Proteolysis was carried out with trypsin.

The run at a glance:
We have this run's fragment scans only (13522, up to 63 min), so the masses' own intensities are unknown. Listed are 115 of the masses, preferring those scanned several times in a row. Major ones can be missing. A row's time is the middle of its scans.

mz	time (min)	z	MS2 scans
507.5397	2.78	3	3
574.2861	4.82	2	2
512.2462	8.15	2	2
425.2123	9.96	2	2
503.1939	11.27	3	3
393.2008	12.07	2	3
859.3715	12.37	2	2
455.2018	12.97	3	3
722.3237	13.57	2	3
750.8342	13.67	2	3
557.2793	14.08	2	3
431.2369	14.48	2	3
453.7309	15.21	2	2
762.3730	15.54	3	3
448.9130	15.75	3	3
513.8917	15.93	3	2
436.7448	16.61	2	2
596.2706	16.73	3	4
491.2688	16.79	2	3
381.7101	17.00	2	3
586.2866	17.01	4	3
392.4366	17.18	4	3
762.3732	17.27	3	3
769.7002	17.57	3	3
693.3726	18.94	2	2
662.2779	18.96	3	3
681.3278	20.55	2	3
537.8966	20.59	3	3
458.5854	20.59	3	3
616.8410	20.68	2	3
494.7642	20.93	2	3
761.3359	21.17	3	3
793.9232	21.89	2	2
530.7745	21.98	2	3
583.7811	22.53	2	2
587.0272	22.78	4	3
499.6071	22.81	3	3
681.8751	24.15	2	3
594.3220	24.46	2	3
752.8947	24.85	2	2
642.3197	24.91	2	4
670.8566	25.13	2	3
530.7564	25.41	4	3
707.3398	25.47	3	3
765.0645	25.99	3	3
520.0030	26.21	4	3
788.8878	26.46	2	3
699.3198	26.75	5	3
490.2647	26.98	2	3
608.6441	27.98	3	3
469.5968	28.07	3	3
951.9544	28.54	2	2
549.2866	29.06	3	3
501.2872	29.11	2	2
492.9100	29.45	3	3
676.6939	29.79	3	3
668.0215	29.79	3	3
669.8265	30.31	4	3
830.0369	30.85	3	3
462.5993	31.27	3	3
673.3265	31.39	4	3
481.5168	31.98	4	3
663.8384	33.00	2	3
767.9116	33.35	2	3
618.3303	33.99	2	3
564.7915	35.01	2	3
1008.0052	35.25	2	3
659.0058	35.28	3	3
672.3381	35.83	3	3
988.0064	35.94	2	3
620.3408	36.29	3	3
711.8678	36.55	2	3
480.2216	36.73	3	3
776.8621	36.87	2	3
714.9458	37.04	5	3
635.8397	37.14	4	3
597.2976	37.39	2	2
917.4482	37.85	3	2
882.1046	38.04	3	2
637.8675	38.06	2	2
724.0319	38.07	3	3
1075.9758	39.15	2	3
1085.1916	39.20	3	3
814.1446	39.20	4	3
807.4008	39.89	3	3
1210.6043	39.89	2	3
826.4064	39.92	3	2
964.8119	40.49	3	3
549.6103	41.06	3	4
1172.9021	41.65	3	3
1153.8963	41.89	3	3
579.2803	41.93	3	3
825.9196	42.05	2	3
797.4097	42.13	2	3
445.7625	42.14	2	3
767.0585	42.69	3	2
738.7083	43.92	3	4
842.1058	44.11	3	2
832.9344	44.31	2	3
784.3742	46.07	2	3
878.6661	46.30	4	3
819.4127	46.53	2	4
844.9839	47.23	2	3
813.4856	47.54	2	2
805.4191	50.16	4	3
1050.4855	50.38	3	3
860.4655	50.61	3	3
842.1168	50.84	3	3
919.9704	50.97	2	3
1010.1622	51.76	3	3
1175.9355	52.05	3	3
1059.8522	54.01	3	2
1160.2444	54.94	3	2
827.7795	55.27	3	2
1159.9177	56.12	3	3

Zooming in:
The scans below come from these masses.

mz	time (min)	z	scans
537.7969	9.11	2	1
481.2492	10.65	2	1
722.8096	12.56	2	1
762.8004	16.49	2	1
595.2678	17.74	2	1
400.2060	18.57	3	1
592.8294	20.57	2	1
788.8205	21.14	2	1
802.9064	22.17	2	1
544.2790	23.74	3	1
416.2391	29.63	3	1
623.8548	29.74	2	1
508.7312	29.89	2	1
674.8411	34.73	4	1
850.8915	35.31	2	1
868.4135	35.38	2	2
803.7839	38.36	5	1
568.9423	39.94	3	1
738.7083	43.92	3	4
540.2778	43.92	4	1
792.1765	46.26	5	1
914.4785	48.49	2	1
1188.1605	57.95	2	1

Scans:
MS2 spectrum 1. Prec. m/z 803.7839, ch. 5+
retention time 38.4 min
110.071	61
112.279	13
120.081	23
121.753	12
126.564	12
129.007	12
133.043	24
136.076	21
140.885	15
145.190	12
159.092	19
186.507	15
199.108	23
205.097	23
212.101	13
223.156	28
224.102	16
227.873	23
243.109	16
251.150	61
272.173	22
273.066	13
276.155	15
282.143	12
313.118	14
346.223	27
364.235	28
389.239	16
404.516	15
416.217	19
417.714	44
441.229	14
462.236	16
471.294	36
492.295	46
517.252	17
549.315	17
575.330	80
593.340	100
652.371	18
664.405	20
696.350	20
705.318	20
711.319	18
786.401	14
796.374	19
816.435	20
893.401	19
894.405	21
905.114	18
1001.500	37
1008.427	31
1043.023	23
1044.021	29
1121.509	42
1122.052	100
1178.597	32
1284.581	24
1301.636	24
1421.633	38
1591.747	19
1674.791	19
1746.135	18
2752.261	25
Plausible peptides: {"[+42.0106]-HLIQTPSGC[+57.0215]GEQNMIGM[+15.9949]TPTVIAVHYLDSTDQWEK": "50%", "[+42.0106]-HLIQTPSGC[+57.0215]GEQNM[+15.9949]IGMTPTVIAVHYLDSTDQWEK": "40%"}
Peak labels (best match):
immonium H	110.071
immonium C(cam)	133.043
immonium Y	136.076
immonium W	159.092
y2	276.155
y3	462.236
y5	705.318
y11++	711.319
y13++	796.374
y7	893.401
y7 M+1	894.405
y17++	1001.500
y8	1008.427
y18-H2O++	1043.023
y9	1121.509
y10	1284.581
y11	1421.633
y13	1591.747

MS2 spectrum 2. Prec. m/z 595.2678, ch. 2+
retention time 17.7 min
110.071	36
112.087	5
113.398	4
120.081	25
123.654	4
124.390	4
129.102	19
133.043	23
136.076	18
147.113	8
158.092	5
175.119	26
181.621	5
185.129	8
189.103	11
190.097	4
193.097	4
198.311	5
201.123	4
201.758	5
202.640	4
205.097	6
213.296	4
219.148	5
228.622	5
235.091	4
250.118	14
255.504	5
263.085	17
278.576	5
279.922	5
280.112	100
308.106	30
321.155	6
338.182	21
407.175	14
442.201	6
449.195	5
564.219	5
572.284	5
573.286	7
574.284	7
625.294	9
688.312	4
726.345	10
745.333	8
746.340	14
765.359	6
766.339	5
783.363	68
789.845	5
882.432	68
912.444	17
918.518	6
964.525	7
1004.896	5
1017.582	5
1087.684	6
Plausible peptides: {"C[+57.0215]FVGTGTEYR": "99%"}
Peak labels:
immonium R-NH3	112.087
immonium F	120.081
a1	133.043
immonium Y	136.076
y1-NH3	158.092
y1	175.119
a2	280.112
b2	308.106
y2-NH3	321.155
y2	338.182
b3	407.175
y5	625.294
y6	726.345
y7-H2O	765.359
y7-NH3	766.339
y7	783.363
y8	882.432

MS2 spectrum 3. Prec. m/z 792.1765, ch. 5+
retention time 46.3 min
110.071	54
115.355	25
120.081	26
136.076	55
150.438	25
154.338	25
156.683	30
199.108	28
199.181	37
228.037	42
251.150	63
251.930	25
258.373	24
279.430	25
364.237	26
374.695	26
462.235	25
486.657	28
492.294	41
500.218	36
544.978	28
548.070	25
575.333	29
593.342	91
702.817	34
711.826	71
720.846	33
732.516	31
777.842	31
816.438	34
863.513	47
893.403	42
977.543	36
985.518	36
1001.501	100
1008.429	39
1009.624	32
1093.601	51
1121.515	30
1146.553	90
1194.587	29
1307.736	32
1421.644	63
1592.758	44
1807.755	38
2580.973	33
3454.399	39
Plausible peptides: {"HLIQTPSGC[+57.0215]GEQNMIGMTPTVIAVHYLDSTDQWEK": "90%"}
Peak labels:
immonium H	110.071
immonium Y	136.076
int TP	199.108
b2	251.150
b3	364.237
y3	462.235
b4	492.294
b5-H2O	575.333
b5	593.342
b13-H2O++	702.817
b13++	711.826
b8-H2O	816.438
y7	893.403
y17++	1001.501
y8	1008.429
y9	1121.515
y11	1421.644

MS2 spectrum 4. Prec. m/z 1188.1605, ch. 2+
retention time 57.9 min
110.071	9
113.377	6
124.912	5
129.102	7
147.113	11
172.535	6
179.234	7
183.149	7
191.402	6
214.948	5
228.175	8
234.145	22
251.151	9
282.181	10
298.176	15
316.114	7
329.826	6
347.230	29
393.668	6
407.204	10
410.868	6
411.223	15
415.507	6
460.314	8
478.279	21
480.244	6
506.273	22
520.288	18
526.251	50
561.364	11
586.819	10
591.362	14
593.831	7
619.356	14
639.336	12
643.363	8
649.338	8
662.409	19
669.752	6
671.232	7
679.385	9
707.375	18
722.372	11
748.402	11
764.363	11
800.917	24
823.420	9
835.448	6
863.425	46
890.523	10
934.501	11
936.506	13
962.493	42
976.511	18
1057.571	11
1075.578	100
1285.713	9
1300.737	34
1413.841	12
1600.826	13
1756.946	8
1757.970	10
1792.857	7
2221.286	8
Plausible peptides: {"VPTAHLEDVLPLAEDITTILSK": "99%"}
Peak labels:
immonium H	110.071
y1-H2O	129.102
y1	147.113
y2	234.145
int HL	251.151
int PLA	282.181
b3	298.176
int AED	316.114
y3	347.230
int PTAH	407.204
int PLAE	411.223
y4	460.314
a5	478.279
b5	506.273
int PTAHL	520.288
int PLAED	526.251
y5	561.364
b11++	586.819
a6	591.362
y11-NH3++	593.831
b6	619.356
int PLAEDI	639.336
b12++	643.363
y6	662.409
b7	748.402
b15++	800.917
b8	863.425
y8	890.523
a9	934.501
b9	962.493
b10-H2O	1057.571
b10	1075.578
b12	1285.713
y12	1300.737
b15	1600.826
y16	1756.946

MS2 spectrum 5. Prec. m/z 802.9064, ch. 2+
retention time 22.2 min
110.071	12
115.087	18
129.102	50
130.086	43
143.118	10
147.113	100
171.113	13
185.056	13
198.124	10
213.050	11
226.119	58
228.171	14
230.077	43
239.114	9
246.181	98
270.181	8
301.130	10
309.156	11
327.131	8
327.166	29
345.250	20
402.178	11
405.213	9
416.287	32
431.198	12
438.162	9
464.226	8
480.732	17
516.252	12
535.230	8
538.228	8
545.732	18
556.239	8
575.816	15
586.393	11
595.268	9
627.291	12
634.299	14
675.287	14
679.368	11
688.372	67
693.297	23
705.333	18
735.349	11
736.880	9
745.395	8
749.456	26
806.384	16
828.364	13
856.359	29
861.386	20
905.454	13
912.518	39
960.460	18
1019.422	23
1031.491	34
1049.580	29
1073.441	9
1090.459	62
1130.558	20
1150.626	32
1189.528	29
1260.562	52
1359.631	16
Plausible peptides: {"DNPQTHYYAVAVVK": "99%"}
Peak labels:
immonium H	110.071
y1-H2O	129.102
y1-NH3	130.086
int AV-CO	143.118
y1	147.113
int AV	171.113
int PQ-CO	198.124
b2-NH3	213.050
int PQ	226.119
y2-H2O	228.171
b2	230.077
int TH	239.114
y2	246.181
int VAV	270.181
int HY	301.130
int PQT-H2O	309.156
b3	327.131
int PQT	327.166
y3	345.250
int THY	402.178
int YAVA	405.213
y4	416.287
b4-NH3	438.162
int PQTH	464.226
int HYYA	535.230
b5-H2O	538.228
b9++	545.732
b5	556.239
y10++	575.816
y6	586.393
b10++	595.268
int PQTHY	627.291
b6-H2O	675.287
y12-H2O++	679.368
y12++	688.372
b6	693.297
y13-NH3++	736.880
y13++	745.395
y7	749.456
a7	828.364
b7	856.359
y8	912.518
b8	1019.422
y9	1049.580
b9-NH3	1073.441
b9	1090.459
y10	1150.626
b10	1189.528
b11	1260.562
b12	1359.631

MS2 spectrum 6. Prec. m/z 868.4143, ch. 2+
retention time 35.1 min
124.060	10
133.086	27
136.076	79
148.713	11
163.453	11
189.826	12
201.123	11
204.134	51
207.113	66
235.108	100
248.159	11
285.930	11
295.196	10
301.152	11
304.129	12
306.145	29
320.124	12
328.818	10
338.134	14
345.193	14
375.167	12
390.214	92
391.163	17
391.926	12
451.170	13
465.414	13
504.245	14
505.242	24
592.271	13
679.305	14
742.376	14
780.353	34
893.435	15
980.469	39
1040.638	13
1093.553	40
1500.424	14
Plausible peptides: no reliable match

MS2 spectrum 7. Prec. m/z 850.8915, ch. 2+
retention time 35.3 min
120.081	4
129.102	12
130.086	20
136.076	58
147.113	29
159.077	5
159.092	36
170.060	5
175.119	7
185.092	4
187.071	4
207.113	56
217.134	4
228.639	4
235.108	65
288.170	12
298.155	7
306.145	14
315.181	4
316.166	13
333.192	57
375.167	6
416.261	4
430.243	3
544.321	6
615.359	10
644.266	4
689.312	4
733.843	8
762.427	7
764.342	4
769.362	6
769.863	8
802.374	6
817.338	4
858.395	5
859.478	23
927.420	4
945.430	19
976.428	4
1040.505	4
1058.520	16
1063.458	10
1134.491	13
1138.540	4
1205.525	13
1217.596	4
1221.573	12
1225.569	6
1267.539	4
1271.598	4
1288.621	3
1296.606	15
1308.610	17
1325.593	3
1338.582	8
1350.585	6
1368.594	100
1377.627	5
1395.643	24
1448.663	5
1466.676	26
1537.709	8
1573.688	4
Plausible peptides: {"YAASSYLSLTSSDWK with a sodium ion in place of a proton (+21.982 Da); the site is not settled": "90%"}
Peak labels:
y1-H2O	129.102
y1-NH3	130.086
immonium Y	136.076
y1	147.113
int AS	159.077
immonium W	159.092
a2	207.113
b2	235.108
b3	306.145
y2-H2O	315.181
y2-NH3	316.166
y2	333.192
b4-H2O	375.167
y5	644.266
y13++	733.843
y14++	769.362
y14++ M+1	769.863
y7	858.395
y8-H2O	927.420
y8	945.430
y9-H2O	1040.505
y9	1058.520
y10	1221.573
y11	1308.610
b13-H2O	1350.585
b13	1368.594
y12-H2O	1377.627
y12	1395.643
y13-H2O	1448.663
y13	1466.676
y14	1537.709

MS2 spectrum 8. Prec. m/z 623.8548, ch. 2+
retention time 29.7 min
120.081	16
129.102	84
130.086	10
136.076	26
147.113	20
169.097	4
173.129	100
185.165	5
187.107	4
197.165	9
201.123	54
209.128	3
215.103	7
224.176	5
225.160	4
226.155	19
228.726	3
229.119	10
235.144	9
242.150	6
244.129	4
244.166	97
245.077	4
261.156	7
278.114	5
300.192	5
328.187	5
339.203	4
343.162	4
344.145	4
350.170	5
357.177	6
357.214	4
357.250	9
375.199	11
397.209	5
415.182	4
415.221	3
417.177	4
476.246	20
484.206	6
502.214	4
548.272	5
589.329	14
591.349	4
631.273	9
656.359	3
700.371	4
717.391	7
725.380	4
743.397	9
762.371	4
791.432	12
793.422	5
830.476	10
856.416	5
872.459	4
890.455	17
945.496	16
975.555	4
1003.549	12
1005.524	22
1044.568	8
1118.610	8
Plausible peptides: {"KLDVEASFLPK": "99%"}
Peak labels:
immonium F	120.081
y1-H2O	129.102
y1-NH3	130.086
y1	147.113
b2-H2O	224.176
b2-NH3	225.160
y2-H2O	226.155
y2	244.166
int LDV	328.187
b3-H2O	339.203
int DVE	344.145
b3	357.214
y3	357.250
int DVEA	415.182
y5	591.349
b6	656.359
b7-H2O	725.380
b7	743.397
y7	791.432
b8-H2O	872.459
b8	890.455
a9	975.555
b9	1003.549
y9	1005.524
y10	1118.610
Looks chimeric with: SLVDLQLTNNK (2+), giving b2 201.123, y2 261.156, b3 300.192, y3 375.199, b4 415.221, y4 476.246, y5 589.329, y6 717.391, y7 830.476, y8 945.496, y9 1044.568

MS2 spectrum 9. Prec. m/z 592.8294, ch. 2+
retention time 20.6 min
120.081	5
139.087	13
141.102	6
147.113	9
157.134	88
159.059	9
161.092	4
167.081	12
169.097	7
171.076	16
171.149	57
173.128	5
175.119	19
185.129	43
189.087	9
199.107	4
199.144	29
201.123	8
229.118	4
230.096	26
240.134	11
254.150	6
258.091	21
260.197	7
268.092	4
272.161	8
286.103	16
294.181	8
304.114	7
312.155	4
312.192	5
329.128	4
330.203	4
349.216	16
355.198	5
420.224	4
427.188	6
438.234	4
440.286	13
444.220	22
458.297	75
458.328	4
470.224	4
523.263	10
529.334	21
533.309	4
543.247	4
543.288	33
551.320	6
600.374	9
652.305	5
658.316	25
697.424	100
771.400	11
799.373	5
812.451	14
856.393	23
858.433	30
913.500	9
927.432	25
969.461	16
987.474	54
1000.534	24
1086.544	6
Plausible peptides: {"ALSTDPAAPTLK": "99%"}
Peak labels:
int PA-CO	141.102
y1	147.113
a2	157.134
int ST-CO	161.092
int PA	169.097
int ST-H2O	171.076
int LS-CO	173.128
b2	185.129
int ST	189.087
int PT	199.107
int LS	201.123
int PAA	240.134
b3-H2O	254.150
y2	260.197
b3	272.161
int STD-H2O	286.103
int PTL-H2O	294.181
int STD	304.114
int PTL	312.192
y7++	349.216
b4-H2O	355.198
int PAAPT	438.234
y4-H2O	440.286
y4	458.297
b5-H2O	470.224
y5	529.334
int PAAPTL	551.320
y6	600.374
y7	697.424
y8	812.451
y9	913.500
y10	1000.534
Looks chimeric with: VVESLDVGPDR (2+), giving y1 175.119, b2 199.144, y4 444.220, y5 543.288, y6 658.316, y7 771.400, y8 858.433, y9 987.474, y10 1086.544

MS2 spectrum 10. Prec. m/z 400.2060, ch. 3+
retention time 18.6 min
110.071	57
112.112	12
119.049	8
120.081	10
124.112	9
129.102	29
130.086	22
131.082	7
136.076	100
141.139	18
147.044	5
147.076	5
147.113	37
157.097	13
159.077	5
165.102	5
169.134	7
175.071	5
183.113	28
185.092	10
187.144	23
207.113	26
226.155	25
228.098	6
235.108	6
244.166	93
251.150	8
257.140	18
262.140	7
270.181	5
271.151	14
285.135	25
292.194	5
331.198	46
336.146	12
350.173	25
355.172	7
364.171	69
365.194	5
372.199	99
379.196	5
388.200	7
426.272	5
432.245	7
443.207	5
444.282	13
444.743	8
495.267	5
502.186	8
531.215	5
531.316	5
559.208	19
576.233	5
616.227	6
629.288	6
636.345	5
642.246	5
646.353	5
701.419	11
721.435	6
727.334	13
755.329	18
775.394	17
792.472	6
Plausible peptides: {"HFC[+57.0215]GGT[-18.0106]LISPK": "85%", "another sequence or form": "15%"}
Peak labels:
immonium H	110.071
immonium F	120.081
y1-H2O	129.102
y1-NH3	130.086
y1	147.113
y3-H2O++	157.097
y2-H2O	226.155
y2	244.166
a2	257.140
y5-H2O++	270.181
b2	285.135
y3	331.198
y4-H2O	426.272
y4	444.282
b4	502.186
a5	531.215
b5	559.208
b6	642.246
a7	727.334
b7	755.329

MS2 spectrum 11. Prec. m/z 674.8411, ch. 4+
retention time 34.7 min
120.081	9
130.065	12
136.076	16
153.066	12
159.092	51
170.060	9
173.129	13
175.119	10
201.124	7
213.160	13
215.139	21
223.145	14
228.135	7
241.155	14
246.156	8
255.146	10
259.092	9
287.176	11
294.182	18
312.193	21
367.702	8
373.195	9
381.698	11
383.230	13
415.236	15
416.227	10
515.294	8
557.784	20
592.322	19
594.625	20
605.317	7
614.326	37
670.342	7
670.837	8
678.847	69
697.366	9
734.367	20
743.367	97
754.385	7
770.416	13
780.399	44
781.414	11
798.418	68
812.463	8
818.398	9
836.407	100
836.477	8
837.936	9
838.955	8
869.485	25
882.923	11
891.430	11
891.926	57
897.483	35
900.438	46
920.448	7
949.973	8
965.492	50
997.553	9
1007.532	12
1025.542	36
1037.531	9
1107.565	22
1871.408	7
Plausible peptides: {"EIRPNSTVQWEELC[+57.0215]RPWVSGPR": "99%"}
Peak labels:
immonium W	159.092
int TV-CO	173.129
y1	175.119
int TV	201.124
a2	215.139
int VQ	228.135
y2-NH3	255.146
int EE	259.092
y4	416.227
y5	515.294
y9++	557.784
b5-H2O	592.322
y10-H2O++	605.317
y10++	614.326
prec-H2O++++	670.342
b11++	670.837
y11++	678.847
b6	697.366
y18+++	734.367
y12++	743.367
a7	770.416
b7-H2O	780.399
b7	798.418
y13++	836.407
a8	869.485
y14-H2O++	891.430
y14-NH3++	891.926
b8	897.483
y14++	900.438
b15++	949.973
b9-H2O	1007.532
b9	1025.542

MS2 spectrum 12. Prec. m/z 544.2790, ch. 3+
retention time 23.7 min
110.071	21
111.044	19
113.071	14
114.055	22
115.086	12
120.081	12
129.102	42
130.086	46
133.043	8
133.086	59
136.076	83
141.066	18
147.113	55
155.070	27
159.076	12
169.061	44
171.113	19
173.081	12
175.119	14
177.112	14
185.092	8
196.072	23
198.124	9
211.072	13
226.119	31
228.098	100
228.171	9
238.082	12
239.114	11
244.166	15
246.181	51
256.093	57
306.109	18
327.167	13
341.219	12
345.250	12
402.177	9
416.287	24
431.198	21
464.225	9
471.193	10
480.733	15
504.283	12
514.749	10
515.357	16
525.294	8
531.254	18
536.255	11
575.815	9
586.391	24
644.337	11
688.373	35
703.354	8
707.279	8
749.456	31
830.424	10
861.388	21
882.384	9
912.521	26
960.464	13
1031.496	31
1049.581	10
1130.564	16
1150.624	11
Compared with scan 5, the neutral mass is about 26.02 Da heavier. Shared peaks include scan 5's y4, y6, y7, y8, y9, y10, y10++ and y12++. Shifted by that mass: that scan's b2 to 256.093, b7 to 882.384.
Plausible peptides: {"[+26.0157]-DNPQTHYYAVAVVK": "80%", "another sequence or form": "20%"}
Peak labels:
immonium H	110.071
a1	114.055
y1-H2O	129.102
y1-NH3	130.086
immonium Y	136.076
y1	147.113
int AV	171.113
int PQ-CO	198.124
int PQ	226.119
a2	228.098
y2-H2O	228.171
b2-H2O	238.082
int TH	239.114
y2	246.181
b2	256.093
int PQT	327.167
int AVAV	341.219
y3	345.250
int THY	402.177
y4	416.287
int PQTH	464.225
y5	515.357
y9++	525.294
y10++	575.815
y6	586.391
y12++	688.373
y7	749.456
b7	882.384
y8	912.521
y9	1049.581
y10	1150.624

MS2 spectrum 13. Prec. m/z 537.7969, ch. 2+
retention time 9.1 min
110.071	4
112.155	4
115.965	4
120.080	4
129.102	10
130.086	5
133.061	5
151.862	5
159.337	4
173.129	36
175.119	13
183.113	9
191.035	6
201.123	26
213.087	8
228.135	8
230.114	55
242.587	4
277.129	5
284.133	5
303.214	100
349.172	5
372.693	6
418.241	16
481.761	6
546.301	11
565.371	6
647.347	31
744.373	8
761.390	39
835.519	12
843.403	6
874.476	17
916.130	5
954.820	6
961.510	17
Plausible peptides: {"LSINTQN[+0.9840]KR": "99%"}
Peak labels:
a2	173.129
y1	175.119
b2-H2O	183.113
b2	201.123
int IN	228.135
int TQ	230.114
y2	303.214
y3	418.241
y4	546.301
y5	647.347
y6	761.390
y7	874.476
y8	961.510

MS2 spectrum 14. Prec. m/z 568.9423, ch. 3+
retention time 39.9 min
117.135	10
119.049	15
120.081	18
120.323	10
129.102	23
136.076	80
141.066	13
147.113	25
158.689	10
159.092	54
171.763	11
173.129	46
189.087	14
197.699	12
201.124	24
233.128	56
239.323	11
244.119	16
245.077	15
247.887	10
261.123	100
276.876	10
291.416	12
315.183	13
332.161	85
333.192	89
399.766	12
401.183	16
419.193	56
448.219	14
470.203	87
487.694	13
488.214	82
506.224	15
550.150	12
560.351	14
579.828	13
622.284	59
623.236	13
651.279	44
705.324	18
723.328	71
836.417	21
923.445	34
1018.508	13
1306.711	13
Plausible peptides: {"[+26.0157]-YAASSYLSLTSSDWK": "90%"}
Peak labels:
y1-H2O	129.102
immonium Y	136.076
y1	147.113
immonium W	159.092
int LS-CO	173.129
int TS	189.087
int LS	201.124
a2	233.128
b2	261.123
y2-H2O	315.183
b3	332.161
y2	333.192
b4-H2O	401.183
b4	419.193
y3	448.219
b5-H2O	488.214
b5	506.224
y5	622.284
b6-H2O	651.279
y6-H2O	705.324
y6	723.328
y7	836.417
y8	923.445

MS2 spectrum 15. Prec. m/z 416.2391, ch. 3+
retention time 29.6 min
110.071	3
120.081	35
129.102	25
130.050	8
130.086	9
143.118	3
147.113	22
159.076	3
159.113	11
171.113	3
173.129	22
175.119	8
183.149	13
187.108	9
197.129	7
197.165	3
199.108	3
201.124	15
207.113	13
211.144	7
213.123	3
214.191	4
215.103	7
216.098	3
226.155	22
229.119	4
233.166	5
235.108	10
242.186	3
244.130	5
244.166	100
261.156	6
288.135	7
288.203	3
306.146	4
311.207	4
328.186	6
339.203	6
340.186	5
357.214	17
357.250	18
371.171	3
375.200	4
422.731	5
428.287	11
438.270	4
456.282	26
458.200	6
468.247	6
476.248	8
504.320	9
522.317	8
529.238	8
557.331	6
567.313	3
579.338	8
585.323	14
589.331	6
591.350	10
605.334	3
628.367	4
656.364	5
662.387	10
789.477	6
Same neutral mass as scan 8, at another charge and at about the same time. Shared peaks include that scan's b3, b6, y1, y2, y3 and y5.
Plausible peptides: {"KLDVEASFLPK": "99%"}
Peak labels:
immonium F	120.081
y1-H2O	129.102
y1-NH3	130.086
y1	147.113
int AS	159.076
int LP-CO	183.149
int DV-CO	187.108
int LD-CO	201.124
int SF-CO	207.113
int LP	211.144
a2	214.191
int DV	215.103
y2-H2O	226.155
int LD	229.119
int SF	235.108
b2	242.186
y2	244.166
int ASF-H2O	288.135
int ASF	306.146
int LDV	328.186
b3-H2O	339.203
b3-NH3	340.186
b3	357.214
y3	357.250
a4	428.287
b4-H2O	438.270
b4	456.282
y4	504.320
a5	557.331
b5-H2O	567.313
b5	585.323
y5	591.350
a6	628.367
b6	656.364
y6	662.387

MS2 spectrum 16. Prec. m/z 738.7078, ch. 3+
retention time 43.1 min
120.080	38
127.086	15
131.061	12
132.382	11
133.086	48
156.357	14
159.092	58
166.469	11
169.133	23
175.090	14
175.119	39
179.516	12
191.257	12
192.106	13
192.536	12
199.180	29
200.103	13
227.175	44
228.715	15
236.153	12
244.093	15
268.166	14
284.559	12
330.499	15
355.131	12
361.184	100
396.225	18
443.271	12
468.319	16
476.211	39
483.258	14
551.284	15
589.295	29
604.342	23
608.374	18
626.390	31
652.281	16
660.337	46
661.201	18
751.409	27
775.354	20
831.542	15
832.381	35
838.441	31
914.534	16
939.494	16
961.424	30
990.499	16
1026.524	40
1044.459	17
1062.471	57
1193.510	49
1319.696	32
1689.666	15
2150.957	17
Plausible peptides: {"ILLQGTPVAQMTED[+57.0215]AIDGER": "70%", "ILLQGTPVAQMTE[+57.0215]DAIDGER": "5%", "another sequence or form": "25%"}
Peak labels (best match):
y1	175.119
a2	199.180
int AQ	200.103
b2	227.175
int D[+57.0215]A	244.093
int PVA	268.166
y3	361.184
int PVAQ	396.225
b4	468.319
y4	476.211
y5	589.295
b6-H2O	608.374
b6	626.390
y11-H2O++	652.281
y6	660.337
y7	832.381
y8	961.424
y9-H2O	1044.459
y9	1062.471
y10	1193.510

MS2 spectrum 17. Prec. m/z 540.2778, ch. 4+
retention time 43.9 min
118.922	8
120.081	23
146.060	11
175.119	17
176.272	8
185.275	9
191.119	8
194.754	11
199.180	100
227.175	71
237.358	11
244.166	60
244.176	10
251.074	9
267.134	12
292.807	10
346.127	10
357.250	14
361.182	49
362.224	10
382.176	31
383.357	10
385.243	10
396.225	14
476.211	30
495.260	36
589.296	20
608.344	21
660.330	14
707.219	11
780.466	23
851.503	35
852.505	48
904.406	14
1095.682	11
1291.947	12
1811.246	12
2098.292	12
Plausible peptides: {"ILLQGTPVAQMTEDAIDGER isolated at M+1": "90%"}
Peak labels:
y1	175.119
a2	199.180
b2	227.175
int TED	346.127
y3	361.182
int PVAQ	396.225
y4	476.211
y5	589.296
y6	660.330
y8	904.406

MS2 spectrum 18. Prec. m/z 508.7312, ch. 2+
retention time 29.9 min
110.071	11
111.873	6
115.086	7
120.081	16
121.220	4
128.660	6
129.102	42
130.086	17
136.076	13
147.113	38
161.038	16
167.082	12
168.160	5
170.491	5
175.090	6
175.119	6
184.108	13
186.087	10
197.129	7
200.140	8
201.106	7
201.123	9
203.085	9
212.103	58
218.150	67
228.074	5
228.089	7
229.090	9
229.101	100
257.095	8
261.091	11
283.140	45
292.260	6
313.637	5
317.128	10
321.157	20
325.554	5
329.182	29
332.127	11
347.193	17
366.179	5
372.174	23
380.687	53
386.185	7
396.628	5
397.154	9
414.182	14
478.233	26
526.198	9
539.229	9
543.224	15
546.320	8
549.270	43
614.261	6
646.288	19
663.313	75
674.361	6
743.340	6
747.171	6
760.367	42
Plausible peptides: no peptide assigned

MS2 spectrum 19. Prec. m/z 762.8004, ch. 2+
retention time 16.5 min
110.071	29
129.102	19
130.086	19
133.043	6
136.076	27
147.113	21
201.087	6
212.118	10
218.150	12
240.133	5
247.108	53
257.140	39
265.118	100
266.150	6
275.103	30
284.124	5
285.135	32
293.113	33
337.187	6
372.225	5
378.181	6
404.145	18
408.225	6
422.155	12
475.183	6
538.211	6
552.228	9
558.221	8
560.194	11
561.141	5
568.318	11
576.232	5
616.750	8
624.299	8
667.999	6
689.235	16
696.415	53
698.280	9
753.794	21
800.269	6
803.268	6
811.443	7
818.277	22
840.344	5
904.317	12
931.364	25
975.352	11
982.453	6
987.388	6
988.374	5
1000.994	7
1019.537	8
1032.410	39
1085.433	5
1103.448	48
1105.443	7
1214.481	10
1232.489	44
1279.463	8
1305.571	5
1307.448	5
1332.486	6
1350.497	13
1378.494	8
Plausible peptides: {"EYEATLEEC[+57.0215]C[+57.0215]AK and a sodium ion in place of a proton (+21.982 Da), position not fixed by the fragments": "90%"}
Peak labels:
y1-H2O	129.102
y1-NH3	130.086
immonium C(cam)	133.043
immonium Y	136.076
y1	147.113
int EA	201.087
y2	218.150
a2	265.118
b2-H2O	275.103
b2	293.113
y3	378.181
b3-H2O	404.145
b3	422.155
b4-H2O	475.183
y4	538.211
y9++	552.228
b5-H2O	576.232
y10++	616.750
y5	689.235
y11++	698.280
prec-H2O++	753.794
y6-H2O	800.269
y6	818.277
y7	931.364
b8	987.388
y8	1032.410
y9-H2O	1085.433
y9	1103.448
y10-H2O	1214.481
y10	1232.489
a10	1279.463
b10	1307.448
a11	1350.497
b11	1378.494

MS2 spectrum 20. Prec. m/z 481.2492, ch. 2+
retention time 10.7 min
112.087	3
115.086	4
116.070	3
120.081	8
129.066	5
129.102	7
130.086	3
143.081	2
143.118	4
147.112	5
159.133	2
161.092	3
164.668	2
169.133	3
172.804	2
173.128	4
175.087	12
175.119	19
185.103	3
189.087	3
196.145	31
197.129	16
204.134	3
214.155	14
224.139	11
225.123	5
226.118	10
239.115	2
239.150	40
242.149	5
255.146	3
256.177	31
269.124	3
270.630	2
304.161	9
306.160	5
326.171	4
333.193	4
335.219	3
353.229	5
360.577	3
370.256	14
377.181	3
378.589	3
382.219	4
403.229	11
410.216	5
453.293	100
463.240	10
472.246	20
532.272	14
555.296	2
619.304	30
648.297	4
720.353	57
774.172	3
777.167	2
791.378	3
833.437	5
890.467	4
Plausible peptides: {"QLTSEVER": "99%"}
Peak labels:
immonium R-NH3	112.087
y1	175.119
a2	214.155
b2-H2O	224.139
b2-NH3	225.123
b2	242.149
y2	304.161
b3-NH3	326.171
y3	403.229
prec-H2O++	472.246
y4	532.272
y5	619.304
y6	720.353
y7	833.437

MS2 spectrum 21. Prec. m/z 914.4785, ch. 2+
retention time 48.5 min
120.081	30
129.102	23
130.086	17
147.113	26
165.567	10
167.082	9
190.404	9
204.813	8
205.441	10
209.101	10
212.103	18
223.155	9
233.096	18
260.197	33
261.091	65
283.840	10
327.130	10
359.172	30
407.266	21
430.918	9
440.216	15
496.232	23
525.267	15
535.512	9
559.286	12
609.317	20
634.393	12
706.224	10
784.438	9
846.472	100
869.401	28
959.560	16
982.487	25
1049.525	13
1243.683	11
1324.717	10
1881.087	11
Plausible peptides: {"MELPNFHIPDNLFLK": "99%"}
Peak labels:
immonium F	120.081
y1-H2O	129.102
y1-NH3	130.086
y1	147.113
int PN	212.103
a2	233.096
y2	260.197
b2	261.091
int PDN	327.130
int PNF	359.172
y3	407.266
int IPDN	440.216
int PNFH	496.232
int PNFHI	609.317
y5	634.393
y13++	784.438
y7	846.472
b7	869.401
y8	959.560
b8	982.487
y10	1243.683

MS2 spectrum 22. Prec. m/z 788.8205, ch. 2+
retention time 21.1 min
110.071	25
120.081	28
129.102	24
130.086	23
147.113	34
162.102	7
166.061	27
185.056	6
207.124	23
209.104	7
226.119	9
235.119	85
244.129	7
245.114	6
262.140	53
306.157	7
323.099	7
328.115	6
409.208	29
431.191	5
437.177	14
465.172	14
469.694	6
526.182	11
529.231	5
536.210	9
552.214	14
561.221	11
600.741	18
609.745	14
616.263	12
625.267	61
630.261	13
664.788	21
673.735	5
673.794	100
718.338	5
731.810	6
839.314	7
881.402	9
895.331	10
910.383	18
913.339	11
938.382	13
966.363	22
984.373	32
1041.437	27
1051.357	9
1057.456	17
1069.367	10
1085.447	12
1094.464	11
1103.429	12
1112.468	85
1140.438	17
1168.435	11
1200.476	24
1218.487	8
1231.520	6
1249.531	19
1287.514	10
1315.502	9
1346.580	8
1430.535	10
Plausible peptides: not identified

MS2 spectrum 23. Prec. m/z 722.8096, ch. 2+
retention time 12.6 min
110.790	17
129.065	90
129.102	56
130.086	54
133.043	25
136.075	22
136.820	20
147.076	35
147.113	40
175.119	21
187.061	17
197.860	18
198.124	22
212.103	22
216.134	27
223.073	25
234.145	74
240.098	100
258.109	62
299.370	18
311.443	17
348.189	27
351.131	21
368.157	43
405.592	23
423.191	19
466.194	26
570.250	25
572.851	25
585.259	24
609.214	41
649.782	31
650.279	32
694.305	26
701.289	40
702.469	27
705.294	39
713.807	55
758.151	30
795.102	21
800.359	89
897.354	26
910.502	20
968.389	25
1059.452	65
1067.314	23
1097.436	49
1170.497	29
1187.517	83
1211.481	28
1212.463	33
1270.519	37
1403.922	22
Plausible peptides: {"EQQC[+57.0215]VVMAENSK with a sodium ion in place of a proton (+21.982 Da); the site is not settled": "90%"}
Peak labels:
y1-H2O	129.102
y1-NH3	130.086
immonium C(cam)	133.043
y1	147.113
y2-H2O	216.134
y2	234.145
b2-H2O	240.098
b2	258.109
y3	348.189
b3-H2O	368.157
y5	570.250
y10-H2O++	585.259
y11-NH3++	649.782
y11-NH3++ M+1	650.279
y6	701.289
prec-H2O++	713.807
y7	800.359
y9	1059.452
b9	1097.436
y10-NH3	1170.497
y10	1187.517
b10	1211.481

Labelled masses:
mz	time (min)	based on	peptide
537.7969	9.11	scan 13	LSINTQN[+0.9840]KR
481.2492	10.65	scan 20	QLTSEVER
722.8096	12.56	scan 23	EQQC[+57.0215]VVMAENSK + a sodium ion in place of a proton (+21.982 Da) (site open)
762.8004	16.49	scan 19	EYEATLEEC[+57.0215]C[+57.0215]AK + a sodium ion in place of a proton (+21.982 Da) (site open)
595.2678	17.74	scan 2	C[+57.0215]FVGTGTEYR
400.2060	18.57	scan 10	HFC[+57.0215]GGT[-18.0106]LISPK
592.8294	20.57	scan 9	ALSTDPAAPTLK
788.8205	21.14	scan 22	not assigned
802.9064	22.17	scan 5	DNPQTHYYAVAVVK
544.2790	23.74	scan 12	[+26.0157]-DNPQTHYYAVAVVK (uncertain)
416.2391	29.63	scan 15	KLDVEASFLPK
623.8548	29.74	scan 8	KLDVEASFLPK
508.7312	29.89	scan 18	not assigned
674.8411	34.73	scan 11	EIRPNSTVQWEELC[+57.0215]RPWVSGPR
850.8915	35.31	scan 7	YAASSYLSLTSSDWK with a sodium ion in place of a proton (+21.982 Da); the site is not settled
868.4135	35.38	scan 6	not assigned
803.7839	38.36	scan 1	[+42.0106]-HLIQTPSGC[+57.0215]GEQNMIGM[+15.9949]TPTVIAVHYLDSTDQWEK (site uncertain)
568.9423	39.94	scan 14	[+26.0157]-YAASSYLSLTSSDWK
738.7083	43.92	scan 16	ILLQGTPVAQMTED[+57.0215]AIDGER (uncertain)
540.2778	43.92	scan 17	ILLQGTPVAQMTEDAIDGER isolated at M+1
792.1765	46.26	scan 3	HLIQTPSGC[+57.0215]GEQNMIGMTPTVIAVHYLDSTDQWEK
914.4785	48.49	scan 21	MELPNFHIPDNLFLK
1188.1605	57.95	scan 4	VPTAHLEDVLPLAEDITTILSK